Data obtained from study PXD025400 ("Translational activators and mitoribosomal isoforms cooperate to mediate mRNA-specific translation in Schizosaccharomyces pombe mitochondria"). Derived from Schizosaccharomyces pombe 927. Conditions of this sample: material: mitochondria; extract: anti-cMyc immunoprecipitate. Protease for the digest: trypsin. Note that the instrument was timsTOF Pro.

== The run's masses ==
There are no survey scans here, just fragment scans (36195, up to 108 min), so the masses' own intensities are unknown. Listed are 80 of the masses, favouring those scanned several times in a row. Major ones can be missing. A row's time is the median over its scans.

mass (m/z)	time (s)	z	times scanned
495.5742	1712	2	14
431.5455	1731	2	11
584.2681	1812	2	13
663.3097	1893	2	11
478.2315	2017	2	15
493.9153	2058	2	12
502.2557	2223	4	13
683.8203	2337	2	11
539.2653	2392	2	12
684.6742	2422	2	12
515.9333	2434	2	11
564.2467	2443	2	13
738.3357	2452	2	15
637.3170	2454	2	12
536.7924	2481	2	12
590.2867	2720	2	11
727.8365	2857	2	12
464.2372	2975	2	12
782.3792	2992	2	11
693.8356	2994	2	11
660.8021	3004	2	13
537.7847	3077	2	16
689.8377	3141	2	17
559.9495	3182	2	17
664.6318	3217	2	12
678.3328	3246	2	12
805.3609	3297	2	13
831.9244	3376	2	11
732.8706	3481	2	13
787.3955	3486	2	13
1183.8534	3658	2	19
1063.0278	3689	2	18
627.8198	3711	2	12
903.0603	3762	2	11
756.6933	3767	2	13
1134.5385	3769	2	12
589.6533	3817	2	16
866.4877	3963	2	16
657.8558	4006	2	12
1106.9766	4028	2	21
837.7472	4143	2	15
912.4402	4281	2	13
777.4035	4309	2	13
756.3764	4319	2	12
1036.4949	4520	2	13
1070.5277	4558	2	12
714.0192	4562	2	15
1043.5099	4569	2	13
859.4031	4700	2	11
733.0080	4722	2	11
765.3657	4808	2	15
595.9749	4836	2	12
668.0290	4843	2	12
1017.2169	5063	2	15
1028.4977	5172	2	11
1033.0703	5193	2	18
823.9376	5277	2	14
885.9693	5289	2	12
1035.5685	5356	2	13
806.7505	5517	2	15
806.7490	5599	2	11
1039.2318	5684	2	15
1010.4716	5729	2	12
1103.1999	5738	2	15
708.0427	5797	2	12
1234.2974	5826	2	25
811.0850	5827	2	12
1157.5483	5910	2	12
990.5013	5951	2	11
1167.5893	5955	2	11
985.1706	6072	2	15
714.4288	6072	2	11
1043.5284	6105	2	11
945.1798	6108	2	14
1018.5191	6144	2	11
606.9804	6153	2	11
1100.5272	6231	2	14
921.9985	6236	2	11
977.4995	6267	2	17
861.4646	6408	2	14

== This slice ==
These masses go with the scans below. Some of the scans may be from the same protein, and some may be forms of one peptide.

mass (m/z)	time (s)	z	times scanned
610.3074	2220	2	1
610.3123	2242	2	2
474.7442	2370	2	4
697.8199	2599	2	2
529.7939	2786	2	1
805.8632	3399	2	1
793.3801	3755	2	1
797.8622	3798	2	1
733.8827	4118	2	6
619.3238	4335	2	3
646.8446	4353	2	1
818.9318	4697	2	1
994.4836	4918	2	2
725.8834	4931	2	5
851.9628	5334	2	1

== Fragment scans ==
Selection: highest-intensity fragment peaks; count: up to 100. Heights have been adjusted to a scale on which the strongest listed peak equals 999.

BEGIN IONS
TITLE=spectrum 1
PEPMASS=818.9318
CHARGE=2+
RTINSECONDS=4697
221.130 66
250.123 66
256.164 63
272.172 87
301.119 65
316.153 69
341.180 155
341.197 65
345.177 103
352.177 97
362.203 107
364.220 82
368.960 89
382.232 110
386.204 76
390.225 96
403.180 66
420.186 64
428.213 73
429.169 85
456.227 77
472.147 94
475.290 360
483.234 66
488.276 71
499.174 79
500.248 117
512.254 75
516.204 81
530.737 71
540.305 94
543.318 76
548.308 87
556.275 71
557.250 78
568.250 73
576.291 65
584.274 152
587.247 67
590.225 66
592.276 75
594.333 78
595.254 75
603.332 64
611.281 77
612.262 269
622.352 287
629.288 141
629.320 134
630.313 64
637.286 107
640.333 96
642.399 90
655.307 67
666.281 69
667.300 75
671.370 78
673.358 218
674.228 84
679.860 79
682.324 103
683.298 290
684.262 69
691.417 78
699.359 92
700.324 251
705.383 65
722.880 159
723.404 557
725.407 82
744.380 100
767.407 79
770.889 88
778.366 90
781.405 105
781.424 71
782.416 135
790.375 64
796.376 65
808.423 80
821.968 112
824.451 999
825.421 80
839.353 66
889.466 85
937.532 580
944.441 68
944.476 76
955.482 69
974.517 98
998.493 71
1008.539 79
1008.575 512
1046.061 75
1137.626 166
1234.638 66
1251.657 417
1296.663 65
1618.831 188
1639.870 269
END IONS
Peptide: LSNANEALTTFLQSK [0.99]
Interpreted peaks:
ion	m/z
y3	362.203
y4	475.290
y5	622.352
y6	723.404
y7	824.451
y8	937.532
y9	1008.575
y10	1137.626
y11	1251.657
b4	386.204
b5	500.248
b6	629.288
b7	700.324
y3-NH3	345.177
y6-H2O	705.383
y11-NH3	1234.638
b6-H2O	611.281
b6-NH3	612.262
b7-H2O	682.324
b7-NH3	683.298
b8-NH3	796.376
b10-NH3	998.493
internal-NEAL	428.213
internal-NANE	429.169

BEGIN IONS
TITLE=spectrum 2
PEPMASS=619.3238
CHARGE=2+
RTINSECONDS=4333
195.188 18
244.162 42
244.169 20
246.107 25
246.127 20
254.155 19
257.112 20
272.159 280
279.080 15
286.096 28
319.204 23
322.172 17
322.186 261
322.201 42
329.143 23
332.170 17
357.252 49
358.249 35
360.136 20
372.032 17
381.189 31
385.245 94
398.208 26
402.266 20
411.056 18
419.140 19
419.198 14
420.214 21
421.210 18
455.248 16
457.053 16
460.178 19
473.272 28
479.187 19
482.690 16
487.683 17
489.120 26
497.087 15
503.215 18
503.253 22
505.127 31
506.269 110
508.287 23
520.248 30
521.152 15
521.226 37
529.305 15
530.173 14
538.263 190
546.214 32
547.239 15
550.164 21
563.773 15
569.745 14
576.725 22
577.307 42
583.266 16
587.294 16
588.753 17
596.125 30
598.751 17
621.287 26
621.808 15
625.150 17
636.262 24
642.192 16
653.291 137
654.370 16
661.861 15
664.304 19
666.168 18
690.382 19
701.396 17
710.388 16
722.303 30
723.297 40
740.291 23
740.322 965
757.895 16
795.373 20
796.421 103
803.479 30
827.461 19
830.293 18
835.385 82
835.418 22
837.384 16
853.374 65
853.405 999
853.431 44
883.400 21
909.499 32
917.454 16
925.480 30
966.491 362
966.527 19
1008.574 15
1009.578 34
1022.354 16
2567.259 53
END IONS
Peptide: TGLILSDTDFR [0.99]
Interpreted peaks:
ion	m/z
y2	322.186
y4	538.263
y5	653.291
y6	740.322
y7	853.405
y8	966.491
b3	272.159
b4	385.245
y4-H2O	520.248
y5-NH3	636.262
y6-NH3	723.297
a4	357.252
internal-SDTD	419.140

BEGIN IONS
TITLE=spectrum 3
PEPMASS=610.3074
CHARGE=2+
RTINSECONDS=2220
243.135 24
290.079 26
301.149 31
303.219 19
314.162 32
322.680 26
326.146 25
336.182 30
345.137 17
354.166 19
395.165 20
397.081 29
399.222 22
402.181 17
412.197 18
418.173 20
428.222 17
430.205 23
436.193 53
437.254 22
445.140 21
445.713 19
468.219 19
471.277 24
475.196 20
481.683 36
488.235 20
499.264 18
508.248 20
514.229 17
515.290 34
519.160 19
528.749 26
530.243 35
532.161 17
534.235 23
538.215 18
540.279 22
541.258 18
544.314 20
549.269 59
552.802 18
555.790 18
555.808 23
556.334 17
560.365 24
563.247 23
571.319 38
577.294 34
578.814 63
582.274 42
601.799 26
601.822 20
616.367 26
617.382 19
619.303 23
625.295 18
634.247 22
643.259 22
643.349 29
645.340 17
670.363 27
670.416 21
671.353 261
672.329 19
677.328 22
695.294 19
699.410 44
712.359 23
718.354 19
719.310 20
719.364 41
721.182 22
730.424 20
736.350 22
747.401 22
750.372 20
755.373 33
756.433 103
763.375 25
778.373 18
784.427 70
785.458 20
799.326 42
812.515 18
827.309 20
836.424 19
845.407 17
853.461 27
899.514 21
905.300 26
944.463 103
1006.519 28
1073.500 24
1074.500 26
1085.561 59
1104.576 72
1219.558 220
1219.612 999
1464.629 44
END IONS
Peptide: DRASIQLC[Carbamidomethyl]EK [0.99]
Interpreted peaks:
ion	m/z
y3	436.193
y4	549.269
y5	677.328
y9	1104.576
y9 2+	552.802
b4	430.205
b6	671.353
b6 2+	336.182
b7	784.427
b8	944.463
b9	1073.500
y3-H2O	418.173
b3-NH3	326.146
b4-H2O	412.197
b9-NH3 2+	528.749
a6	643.349
a7	756.433
precursor-NH3 2+	601.799
precursor	1219.612
internal-QLC[Carbamidomethyl]	402.181
b9 isotope	1074.500

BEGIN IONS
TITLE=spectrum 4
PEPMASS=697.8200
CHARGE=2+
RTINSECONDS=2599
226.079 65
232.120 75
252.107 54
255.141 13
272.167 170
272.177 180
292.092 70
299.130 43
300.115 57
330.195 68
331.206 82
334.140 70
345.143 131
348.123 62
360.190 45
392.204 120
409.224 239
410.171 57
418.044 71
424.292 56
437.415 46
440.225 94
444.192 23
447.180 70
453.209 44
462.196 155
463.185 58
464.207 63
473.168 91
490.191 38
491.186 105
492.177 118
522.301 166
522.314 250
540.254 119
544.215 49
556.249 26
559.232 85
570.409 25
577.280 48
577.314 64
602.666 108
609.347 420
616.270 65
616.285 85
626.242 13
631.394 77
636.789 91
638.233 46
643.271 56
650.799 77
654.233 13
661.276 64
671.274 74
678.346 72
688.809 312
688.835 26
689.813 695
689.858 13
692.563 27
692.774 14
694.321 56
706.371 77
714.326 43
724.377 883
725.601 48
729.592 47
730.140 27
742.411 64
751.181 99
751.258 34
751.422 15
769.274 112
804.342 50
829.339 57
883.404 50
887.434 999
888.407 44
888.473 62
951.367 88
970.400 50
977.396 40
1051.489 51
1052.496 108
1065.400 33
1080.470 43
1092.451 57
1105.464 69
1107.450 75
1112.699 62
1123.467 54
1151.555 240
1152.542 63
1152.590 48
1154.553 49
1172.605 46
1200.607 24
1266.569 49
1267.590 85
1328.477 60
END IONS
Peptide: QDTYYDSLHPR [0.99]
Interpreted peaks:
ion	m/z
y2	272.167
y3	409.224
y4	522.314
y5	609.347
y6	724.377
y7	887.434
y9	1151.555
y10	1266.569
b3	345.143
b5	671.274
b9	1123.467
y2-NH3	255.141
y3-NH3	392.204
y6-H2O	706.371
b2-H2O	226.079
b4-H2O	490.191
b4-NH3	491.186
b5-NH3	654.233
b6-NH3	769.274
b9-H2O	1105.464
a5	643.271
precursor-H2O 2+	688.809
internal-DSLH	453.209

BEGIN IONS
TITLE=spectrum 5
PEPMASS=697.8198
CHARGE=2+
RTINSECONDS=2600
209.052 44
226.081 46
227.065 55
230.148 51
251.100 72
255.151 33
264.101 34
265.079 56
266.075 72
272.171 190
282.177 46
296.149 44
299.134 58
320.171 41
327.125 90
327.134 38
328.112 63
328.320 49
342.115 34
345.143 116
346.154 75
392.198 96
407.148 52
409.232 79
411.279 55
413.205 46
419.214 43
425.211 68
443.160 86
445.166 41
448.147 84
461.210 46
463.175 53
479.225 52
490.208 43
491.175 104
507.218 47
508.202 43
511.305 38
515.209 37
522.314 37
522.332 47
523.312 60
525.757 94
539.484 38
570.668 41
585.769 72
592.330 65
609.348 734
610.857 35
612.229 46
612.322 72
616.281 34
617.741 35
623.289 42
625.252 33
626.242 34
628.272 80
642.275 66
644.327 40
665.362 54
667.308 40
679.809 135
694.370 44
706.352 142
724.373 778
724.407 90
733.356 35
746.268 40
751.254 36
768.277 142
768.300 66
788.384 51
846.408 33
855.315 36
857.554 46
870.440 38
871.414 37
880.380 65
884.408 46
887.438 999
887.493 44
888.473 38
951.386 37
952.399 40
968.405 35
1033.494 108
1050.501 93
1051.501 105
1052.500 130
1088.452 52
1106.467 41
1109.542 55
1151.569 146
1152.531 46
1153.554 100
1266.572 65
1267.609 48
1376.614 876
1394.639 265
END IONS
The same precursor as scan 4 and at about the same time. Recurring here: that scan's b3, y2, y3, y4, y5, y6, y7 and y10.
Peptide: QDTYYDSLHPR [0.99]
Interpreted peaks:
ion	m/z
y2	272.171
y3	409.232
y4	522.314
y5	609.348
y6	724.373
y7	887.438
y8	1050.501
y8 2+	525.757
y10	1266.572
b3	345.143
b4	508.202
y3-NH3	392.198
y5-NH3	592.330
y6-H2O	706.352
b2-H2O	226.081
b2-NH3	227.065
b3-H2O	327.134
b3-NH3	328.112
b4-NH3	491.175
b6-H2O	768.277
b7-H2O	855.315
b8-H2O	968.405
precursor	1394.639
y8 isotope	1051.501
y8 2nd isotope	1052.500

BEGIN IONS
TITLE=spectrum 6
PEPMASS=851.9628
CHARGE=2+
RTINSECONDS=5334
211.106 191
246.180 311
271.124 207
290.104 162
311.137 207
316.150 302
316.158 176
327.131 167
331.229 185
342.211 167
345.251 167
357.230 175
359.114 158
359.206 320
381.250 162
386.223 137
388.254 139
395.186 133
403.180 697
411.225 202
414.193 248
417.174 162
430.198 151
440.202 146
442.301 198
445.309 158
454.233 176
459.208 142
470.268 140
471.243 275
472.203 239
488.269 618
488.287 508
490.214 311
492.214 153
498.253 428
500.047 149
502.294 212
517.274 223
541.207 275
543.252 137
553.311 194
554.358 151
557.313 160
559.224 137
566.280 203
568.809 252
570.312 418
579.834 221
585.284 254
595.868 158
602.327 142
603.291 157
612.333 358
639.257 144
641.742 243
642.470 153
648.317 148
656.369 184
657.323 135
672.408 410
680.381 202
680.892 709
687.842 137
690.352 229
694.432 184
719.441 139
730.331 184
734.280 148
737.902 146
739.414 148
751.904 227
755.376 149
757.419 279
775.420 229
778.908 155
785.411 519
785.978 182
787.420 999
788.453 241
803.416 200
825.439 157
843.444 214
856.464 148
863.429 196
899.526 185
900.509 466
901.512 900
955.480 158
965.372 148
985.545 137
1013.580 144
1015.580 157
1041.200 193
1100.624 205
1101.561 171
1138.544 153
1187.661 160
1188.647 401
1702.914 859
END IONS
Peptide: LSSDLSSLLTDEPVVK [0.99]
Interpreted peaks:
ion	m/z
y2	246.180
y3	345.251
y4	442.301
y7	787.420
y8	900.509
y9	1013.580
y10	1100.624
y11	1187.661
y14 2+	751.904
b4	403.180
b6	603.291
b8	803.416
b5-H2O	498.253
b6-H2O	585.284
b8-H2O	785.411
a8	775.420
precursor-NH3 2+	843.444
precursor	1702.914
internal-SDL	316.150
internal-LTDE	459.208

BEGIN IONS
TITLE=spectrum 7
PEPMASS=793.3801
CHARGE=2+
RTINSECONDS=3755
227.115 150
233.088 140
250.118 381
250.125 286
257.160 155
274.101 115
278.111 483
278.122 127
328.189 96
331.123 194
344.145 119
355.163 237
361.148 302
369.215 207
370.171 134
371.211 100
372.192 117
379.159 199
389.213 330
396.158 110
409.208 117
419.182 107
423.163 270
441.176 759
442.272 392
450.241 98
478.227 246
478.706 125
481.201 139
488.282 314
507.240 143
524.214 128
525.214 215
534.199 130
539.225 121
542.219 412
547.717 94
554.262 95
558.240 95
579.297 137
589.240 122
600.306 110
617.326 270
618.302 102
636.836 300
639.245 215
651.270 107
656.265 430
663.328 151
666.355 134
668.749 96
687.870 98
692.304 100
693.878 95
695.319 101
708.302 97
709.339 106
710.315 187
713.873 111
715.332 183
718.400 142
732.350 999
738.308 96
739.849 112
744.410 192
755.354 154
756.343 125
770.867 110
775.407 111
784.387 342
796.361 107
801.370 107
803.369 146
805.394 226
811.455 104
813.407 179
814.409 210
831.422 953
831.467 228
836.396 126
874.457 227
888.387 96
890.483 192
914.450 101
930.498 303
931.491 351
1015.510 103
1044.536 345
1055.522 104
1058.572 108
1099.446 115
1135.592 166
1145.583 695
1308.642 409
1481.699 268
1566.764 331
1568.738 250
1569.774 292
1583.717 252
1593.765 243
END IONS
Peptide: NYYTNVVDEVNQK [0.99]
Interpreted peaks:
ion	m/z
y3	389.213
y4	488.282
y5	617.326
y6	732.350
y7	831.422
y8	930.498
y9	1044.536
y10	1145.583
y11	1308.642
b2	278.111
b3	441.176
b4	542.219
b5	656.265
y2-H2O	257.160
y3-NH3	372.192
y5-NH3	600.306
y6-NH3	715.332
y7-H2O	813.407
b3-H2O	423.163
b4-H2O	524.214
b5-NH3	639.245
b6-NH3	738.308
b7-H2O	836.396
a2	250.118
internal-VDE	344.145
internal-YTN-H2O	361.148
internal-YTN	379.159
internal-YTNV	478.227

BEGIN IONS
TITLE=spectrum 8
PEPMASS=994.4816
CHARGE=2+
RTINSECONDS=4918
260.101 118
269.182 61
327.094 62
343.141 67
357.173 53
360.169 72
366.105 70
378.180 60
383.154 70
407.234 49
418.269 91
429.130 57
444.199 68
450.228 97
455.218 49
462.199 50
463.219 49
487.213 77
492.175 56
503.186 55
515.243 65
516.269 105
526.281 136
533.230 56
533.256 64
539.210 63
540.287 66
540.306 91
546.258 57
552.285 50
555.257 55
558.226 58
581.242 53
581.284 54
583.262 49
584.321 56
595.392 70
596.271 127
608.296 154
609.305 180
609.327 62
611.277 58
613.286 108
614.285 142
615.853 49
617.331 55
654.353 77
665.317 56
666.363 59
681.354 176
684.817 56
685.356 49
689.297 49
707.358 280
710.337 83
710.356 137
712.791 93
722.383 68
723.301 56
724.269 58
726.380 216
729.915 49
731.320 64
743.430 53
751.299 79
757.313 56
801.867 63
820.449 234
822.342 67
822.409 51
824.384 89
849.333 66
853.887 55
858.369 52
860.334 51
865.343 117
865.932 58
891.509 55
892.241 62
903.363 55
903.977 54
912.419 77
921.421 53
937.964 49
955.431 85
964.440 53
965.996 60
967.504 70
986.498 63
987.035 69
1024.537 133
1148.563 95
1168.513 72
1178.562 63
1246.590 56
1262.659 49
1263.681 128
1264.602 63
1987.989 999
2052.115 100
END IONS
Peptide: C[Carbamidomethyl]VTQFDNVGFLVGTSSTR [0.90]
Interpreted peaks:
ion	m/z
y4	450.228
y6	608.296
y7	707.358
y8	820.449
y9	967.504
y10	1024.537
b2	260.101
b6	751.299
b7	865.343
b10	1168.513
y5-H2O	533.256
b3-H2O	343.141

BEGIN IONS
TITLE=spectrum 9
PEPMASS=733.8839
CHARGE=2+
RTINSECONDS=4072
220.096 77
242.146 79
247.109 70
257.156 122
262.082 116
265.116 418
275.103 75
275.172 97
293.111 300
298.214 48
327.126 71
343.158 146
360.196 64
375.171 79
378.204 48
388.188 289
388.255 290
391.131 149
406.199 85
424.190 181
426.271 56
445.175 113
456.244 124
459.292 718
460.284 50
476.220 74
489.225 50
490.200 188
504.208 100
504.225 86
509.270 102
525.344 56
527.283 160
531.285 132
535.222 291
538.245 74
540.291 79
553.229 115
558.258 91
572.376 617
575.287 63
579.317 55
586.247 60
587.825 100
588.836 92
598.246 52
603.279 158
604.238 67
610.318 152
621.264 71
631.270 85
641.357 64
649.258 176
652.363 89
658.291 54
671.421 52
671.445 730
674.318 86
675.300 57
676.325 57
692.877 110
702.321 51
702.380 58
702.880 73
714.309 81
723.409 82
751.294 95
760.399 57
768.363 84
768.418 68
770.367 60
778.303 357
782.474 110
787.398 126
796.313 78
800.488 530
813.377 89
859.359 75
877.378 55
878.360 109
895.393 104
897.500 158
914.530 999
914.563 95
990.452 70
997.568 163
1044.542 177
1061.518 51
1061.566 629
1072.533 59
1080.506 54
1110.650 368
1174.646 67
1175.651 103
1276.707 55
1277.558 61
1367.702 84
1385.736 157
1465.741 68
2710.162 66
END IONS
Peptide: EYIM[Oxidation]NEVLALQK [0.99]
Interpreted peaks:
ion	m/z
y2	275.172
y3	388.255
y4	459.292
y5	572.376
y6	671.445
y7	800.488
y8	914.530
y9	1061.566
y9 2+	531.285
y10	1174.646
y10 2+	587.825
b2	293.111
b3	406.199
b4	553.229
b6	796.313
b7	895.393
y7-H2O	782.474
y8-NH3	897.500
y9-CH4SO	997.568
y9-NH3	1044.542
y10-CH4SO	1110.650
y10-NH3 2+	579.317
b2-H2O	275.103
b3-H2O	388.188
b4-H2O	535.222
b5-CH4SO	603.279
b5-H2O	649.258
b6-H2O	778.303
b7-H2O	877.378
b7-NH3	878.360
b8-H2O	990.452
a2	265.116
a3	378.204
internal-LAL	298.214
internal-NEV	343.158
internal-IM[Oxidation]N	375.171
internal-YIM[Oxidation]	424.190
internal-LALQ	426.271
internal-NEVL	456.244
internal-M[Oxidation]NEV	490.200
internal-IM[Oxidation]NE	504.208

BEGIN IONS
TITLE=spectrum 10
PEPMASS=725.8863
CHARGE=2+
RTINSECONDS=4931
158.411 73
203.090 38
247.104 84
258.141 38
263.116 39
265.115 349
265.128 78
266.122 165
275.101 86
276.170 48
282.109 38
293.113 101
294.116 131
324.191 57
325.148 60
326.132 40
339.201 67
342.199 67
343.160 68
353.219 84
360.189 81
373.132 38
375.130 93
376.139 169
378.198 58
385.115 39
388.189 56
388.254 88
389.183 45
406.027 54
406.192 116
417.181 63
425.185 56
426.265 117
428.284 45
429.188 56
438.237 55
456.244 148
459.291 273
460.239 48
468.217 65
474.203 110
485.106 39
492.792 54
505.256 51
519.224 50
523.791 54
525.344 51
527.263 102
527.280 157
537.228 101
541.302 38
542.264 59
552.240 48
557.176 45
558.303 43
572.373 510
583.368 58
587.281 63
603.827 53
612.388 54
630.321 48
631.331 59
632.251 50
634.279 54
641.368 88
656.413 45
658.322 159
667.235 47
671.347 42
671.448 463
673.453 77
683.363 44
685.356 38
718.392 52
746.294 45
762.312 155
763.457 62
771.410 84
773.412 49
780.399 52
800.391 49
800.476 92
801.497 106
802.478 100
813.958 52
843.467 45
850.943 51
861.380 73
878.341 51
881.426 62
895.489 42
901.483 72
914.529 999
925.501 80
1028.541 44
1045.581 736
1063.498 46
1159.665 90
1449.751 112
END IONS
Against scan 9, this peptide measures about 16.00 Da lighter. Recurring here: that scan's b2, b3, y3, y4, y5, y6, y7 and y8. Moved by the same mass: that scan's b4 to 537.228, y9 to 1045.581.
Peptide: EYIMNEVLALQK [0.99]
Interpreted peaks:
ion	m/z
y3	388.254
y4	459.291
y5	572.373
y6	671.448
y7	800.476
y8	914.529
y9	1045.581
b2	293.113
b3	406.192
b4	537.228
b9	1063.498
y2-NH3	258.141
y9-NH3	1028.541
b2-H2O	275.101
b3-H2O	388.189
b4-H2O	519.224
b6-H2O	762.312
b7-H2O	861.380
a2	265.115
a3	378.198
internal-EVL-H2O	324.191
internal-NEV-H2O	325.148
internal-EVL	342.199
internal-NEV	343.160
internal-MNE	375.130
internal-NEVL	456.244
internal-MNEV	474.203

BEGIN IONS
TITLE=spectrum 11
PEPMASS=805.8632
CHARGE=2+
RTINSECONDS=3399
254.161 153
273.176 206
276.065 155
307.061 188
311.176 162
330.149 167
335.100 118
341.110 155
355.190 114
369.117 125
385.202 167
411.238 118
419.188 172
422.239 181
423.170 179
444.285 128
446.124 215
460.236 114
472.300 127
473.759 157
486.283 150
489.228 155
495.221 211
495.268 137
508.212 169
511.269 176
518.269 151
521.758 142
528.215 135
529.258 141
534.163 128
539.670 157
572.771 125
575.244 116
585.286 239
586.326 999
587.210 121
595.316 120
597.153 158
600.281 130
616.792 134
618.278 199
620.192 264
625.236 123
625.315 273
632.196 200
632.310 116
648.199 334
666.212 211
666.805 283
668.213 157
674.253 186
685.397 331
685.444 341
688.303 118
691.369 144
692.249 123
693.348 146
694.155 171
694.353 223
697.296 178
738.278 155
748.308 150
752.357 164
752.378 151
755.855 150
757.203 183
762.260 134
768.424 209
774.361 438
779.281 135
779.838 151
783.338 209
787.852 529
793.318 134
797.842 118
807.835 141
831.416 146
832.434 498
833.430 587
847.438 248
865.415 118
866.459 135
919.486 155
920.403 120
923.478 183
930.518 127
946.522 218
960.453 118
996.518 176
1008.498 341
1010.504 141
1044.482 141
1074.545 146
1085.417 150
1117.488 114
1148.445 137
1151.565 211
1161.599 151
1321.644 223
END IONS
Peptide: SC[Carbamidomethyl]DSSEIM[Oxidation]VNSLPR [0.90]
Interpreted peaks:
ion	m/z
y5	586.326
y6	685.397
y7	832.434
y9	1074.545
y10	1161.599
b6	666.212
b7	779.281
y2-H2O	254.161
b6-H2O	648.199
a3	335.100

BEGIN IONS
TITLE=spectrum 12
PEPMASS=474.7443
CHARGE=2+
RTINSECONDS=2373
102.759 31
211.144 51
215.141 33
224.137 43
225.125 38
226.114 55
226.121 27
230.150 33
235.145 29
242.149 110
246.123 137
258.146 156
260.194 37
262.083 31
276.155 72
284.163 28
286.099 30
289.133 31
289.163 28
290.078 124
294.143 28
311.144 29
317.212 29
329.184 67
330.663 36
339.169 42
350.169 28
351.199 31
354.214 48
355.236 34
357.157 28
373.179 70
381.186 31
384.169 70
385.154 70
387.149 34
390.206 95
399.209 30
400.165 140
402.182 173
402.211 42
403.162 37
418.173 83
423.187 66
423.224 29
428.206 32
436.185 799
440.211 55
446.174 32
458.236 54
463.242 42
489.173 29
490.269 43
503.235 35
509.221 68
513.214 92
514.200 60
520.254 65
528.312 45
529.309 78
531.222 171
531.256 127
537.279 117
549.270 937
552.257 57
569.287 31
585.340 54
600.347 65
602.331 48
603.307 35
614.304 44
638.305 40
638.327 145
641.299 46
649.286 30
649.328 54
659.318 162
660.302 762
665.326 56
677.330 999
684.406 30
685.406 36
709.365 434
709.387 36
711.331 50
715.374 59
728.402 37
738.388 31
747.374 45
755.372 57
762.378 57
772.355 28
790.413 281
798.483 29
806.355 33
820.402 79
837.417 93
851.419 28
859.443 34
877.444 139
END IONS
Against scan 3, the neutral mass is about 271.13 Da lighter. Shared peaks include that scan's y3, y4 and y5.
Peptide: ASIQLC[Carbamidomethyl]EK [0.99]
Interpreted peaks:
ion	m/z
y2	276.155
y3	436.185
y4	549.270
y5	677.330
y5 2+	339.169
y6	790.413
y7	877.444
y2-H2O	258.146
y3-H2O	418.173
y4-H2O	531.256
y5-H2O	659.318
y5-NH3	660.302
internal-IQ	242.149
internal-C[Carbamidomethyl]E-CO	262.083
internal-C[Carbamidomethyl]E	290.078
internal-SIQ	329.184
internal-IQL	355.236
internal-LC[Carbamidomethyl]E-H2O	385.154
internal-QLC[Carbamidomethyl]	402.182
internal-LC[Carbamidomethyl]E	403.162
internal-QLC[Carbamidomethyl]E	531.222

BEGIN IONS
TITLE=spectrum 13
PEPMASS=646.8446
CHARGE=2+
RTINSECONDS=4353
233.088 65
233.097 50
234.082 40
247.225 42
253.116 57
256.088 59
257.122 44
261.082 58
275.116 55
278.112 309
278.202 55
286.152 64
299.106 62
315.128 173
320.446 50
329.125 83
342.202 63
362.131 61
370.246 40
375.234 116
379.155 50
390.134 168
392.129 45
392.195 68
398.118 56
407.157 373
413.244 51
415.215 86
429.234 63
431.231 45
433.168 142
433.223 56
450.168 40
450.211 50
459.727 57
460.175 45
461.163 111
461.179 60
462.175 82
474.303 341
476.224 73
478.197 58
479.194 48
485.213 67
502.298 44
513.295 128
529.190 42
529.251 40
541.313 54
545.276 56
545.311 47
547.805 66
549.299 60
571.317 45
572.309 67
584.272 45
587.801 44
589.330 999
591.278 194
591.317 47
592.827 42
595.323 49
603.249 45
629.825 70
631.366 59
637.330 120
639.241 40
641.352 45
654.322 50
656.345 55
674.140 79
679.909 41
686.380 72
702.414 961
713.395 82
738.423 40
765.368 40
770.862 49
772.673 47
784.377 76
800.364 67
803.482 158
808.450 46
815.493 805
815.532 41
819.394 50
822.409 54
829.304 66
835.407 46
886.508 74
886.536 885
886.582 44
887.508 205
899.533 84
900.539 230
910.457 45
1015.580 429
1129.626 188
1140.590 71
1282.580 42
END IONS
Peptide: YNEALIDVSLR [0.99]
Interpreted peaks:
ion	m/z
y3	375.234
y4	474.303
y5	589.330
y6	702.414
y7	815.493
y8	886.536
y9	1015.580
y10	1129.626
b2	278.112
b3	407.157
b4	478.197
b5	591.278
b7	819.394
y5-H2O	571.317
y5-NH3	572.309
b3-NH3	390.134
b4-NH3	461.163
internal-NEA	315.128
internal-LID	342.202

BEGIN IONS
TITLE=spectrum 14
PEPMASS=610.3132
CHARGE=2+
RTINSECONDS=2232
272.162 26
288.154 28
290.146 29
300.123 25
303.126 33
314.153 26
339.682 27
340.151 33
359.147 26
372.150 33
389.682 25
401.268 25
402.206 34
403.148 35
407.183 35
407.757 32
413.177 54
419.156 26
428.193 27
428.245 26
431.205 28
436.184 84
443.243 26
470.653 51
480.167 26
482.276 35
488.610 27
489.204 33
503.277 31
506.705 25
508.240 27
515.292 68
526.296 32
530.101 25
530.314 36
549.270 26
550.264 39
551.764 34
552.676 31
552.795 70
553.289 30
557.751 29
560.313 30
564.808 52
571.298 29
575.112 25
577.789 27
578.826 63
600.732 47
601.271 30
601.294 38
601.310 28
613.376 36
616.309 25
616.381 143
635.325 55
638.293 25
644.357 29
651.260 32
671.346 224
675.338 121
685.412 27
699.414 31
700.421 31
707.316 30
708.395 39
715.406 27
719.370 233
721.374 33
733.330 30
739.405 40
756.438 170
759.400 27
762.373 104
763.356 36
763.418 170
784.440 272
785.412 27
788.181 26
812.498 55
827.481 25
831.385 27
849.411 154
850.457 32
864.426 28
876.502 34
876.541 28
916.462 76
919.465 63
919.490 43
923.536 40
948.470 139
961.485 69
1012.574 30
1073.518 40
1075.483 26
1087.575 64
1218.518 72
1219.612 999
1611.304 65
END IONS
Same precursor as scan 3 and at about the same time. The peaks in common include scan 3's b6, b7, b9, y3, y4 and y9 2+.
Peptide: DRASIQLC[Carbamidomethyl]EK [0.95]
Interpreted peaks:
ion	m/z
y3	436.184
y4	549.270
y8	948.470
y9 2+	552.795
b6	671.346
b7	784.440
b9	1073.518
y3-NH3	419.156
y9-NH3	1087.575
b4-NH3	413.177
a7	756.438
precursor-H2O 2+	601.310
precursor	1219.612
Probable co-eluting peptide: TGIVSSSEGQVR (2+), giving b3 272.162, y6 675.338, y7 762.373, y8 849.411

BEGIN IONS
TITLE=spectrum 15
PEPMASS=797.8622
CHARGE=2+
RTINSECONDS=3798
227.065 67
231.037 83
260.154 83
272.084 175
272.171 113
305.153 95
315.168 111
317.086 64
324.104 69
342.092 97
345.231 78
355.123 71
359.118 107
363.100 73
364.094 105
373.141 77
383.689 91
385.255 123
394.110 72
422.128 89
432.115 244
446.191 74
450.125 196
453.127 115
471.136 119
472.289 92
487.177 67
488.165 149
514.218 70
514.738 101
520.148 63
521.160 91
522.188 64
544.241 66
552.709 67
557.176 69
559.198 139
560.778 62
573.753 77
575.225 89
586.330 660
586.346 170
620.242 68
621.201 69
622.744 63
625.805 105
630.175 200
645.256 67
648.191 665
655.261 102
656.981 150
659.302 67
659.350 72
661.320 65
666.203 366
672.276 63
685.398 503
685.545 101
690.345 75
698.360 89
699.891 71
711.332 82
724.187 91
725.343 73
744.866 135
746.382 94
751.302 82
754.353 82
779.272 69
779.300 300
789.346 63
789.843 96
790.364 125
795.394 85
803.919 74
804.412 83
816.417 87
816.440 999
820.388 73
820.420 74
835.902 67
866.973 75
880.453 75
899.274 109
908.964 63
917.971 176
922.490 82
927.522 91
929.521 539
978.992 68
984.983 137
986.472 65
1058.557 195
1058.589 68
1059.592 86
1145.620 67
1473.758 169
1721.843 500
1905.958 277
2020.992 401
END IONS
Compared with scan 11, the neutral mass is about 16.00 Da lighter. The peaks in common include that scan's b6, y5 and y6. Shifted by that mass: that scan's y7 to 816.440, y9 to 1058.557.
Peptide: SC[Carbamidomethyl]DSSEIMVNSLPR [0.99]
Interpreted peaks:
ion	m/z
y2	272.171
y3	385.255
y4	472.289
y5	586.330
y6	685.398
y7	816.440
y8	929.521
y9	1058.557
y13 2+	754.353
b3	363.100
b4	450.125
b6	666.203
b7	779.300
b4-H2O	432.115
b6-H2O	648.191
precursor-NH3 2+	789.346
internal-NSL	315.168
precursor-NH3 2+ isotope	789.843

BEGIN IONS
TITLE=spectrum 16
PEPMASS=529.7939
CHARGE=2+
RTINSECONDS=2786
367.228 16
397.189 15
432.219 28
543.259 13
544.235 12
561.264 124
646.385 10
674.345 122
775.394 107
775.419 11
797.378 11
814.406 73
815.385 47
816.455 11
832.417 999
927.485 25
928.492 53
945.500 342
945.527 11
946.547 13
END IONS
Peptide: ILGTIEQER [0.99]
Interpreted peaks:
ion	m/z
y3	432.219
y4	561.264
y5	674.345
y6	775.394
y7	832.417
y8	945.500
y4-H2O	543.259
y4-NH3	544.235
y7-H2O	814.406
y7-NH3	815.385
y8-H2O	927.485

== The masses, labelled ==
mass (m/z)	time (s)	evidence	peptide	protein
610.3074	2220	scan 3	DRASIQLC[Carbamidomethyl]EK	erm1
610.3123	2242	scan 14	DRASIQLC[Carbamidomethyl]EK	erm1
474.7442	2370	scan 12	ASIQLC[Carbamidomethyl]EK	erm1
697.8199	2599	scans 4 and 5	QDTYYDSLHPR	erm1
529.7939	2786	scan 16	ILGTIEQER	erm1
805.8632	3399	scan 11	SC[Carbamidomethyl]DSSEIM[Oxidation]VNSLPR	plb2
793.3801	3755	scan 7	NYYTNVVDEVNQK	plb2
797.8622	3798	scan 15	SC[Carbamidomethyl]DSSEIMVNSLPR	plb2
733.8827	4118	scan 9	EYIM[Oxidation]NEVLALQK	erm1
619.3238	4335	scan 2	TGLILSDTDFR	erm1
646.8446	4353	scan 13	YNEALIDVSLR	plb2
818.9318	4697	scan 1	LSNANEALTTFLQSK	plb2
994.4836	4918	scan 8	C[Carbamidomethyl]VTQFDNVGFLVGTSSTR	plb2
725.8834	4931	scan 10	EYIMNEVLALQK	erm1
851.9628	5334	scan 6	LSSDLSSLLTDEPVVK	erm1

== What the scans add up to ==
- Scans 1, 7, 8, 11, 13 and 15: 5 peptides of Probable lysophospholipase 2 (plb2, Q9UTH5). These scans cover residues 53-66, 81-95, 203-215 and 327-355 of its 644 residues.
- Scans 2, 3, 4, 5, 6, 9, 10, 12, 14 and 16: 7 peptides of Putative endoplasmic reticulum metallopeptidase 1 (erm1, O94702). These scans cover residues 75-83, 86-97, 274-284, 598-608, 639-654 and 788-797 of its 822 residues.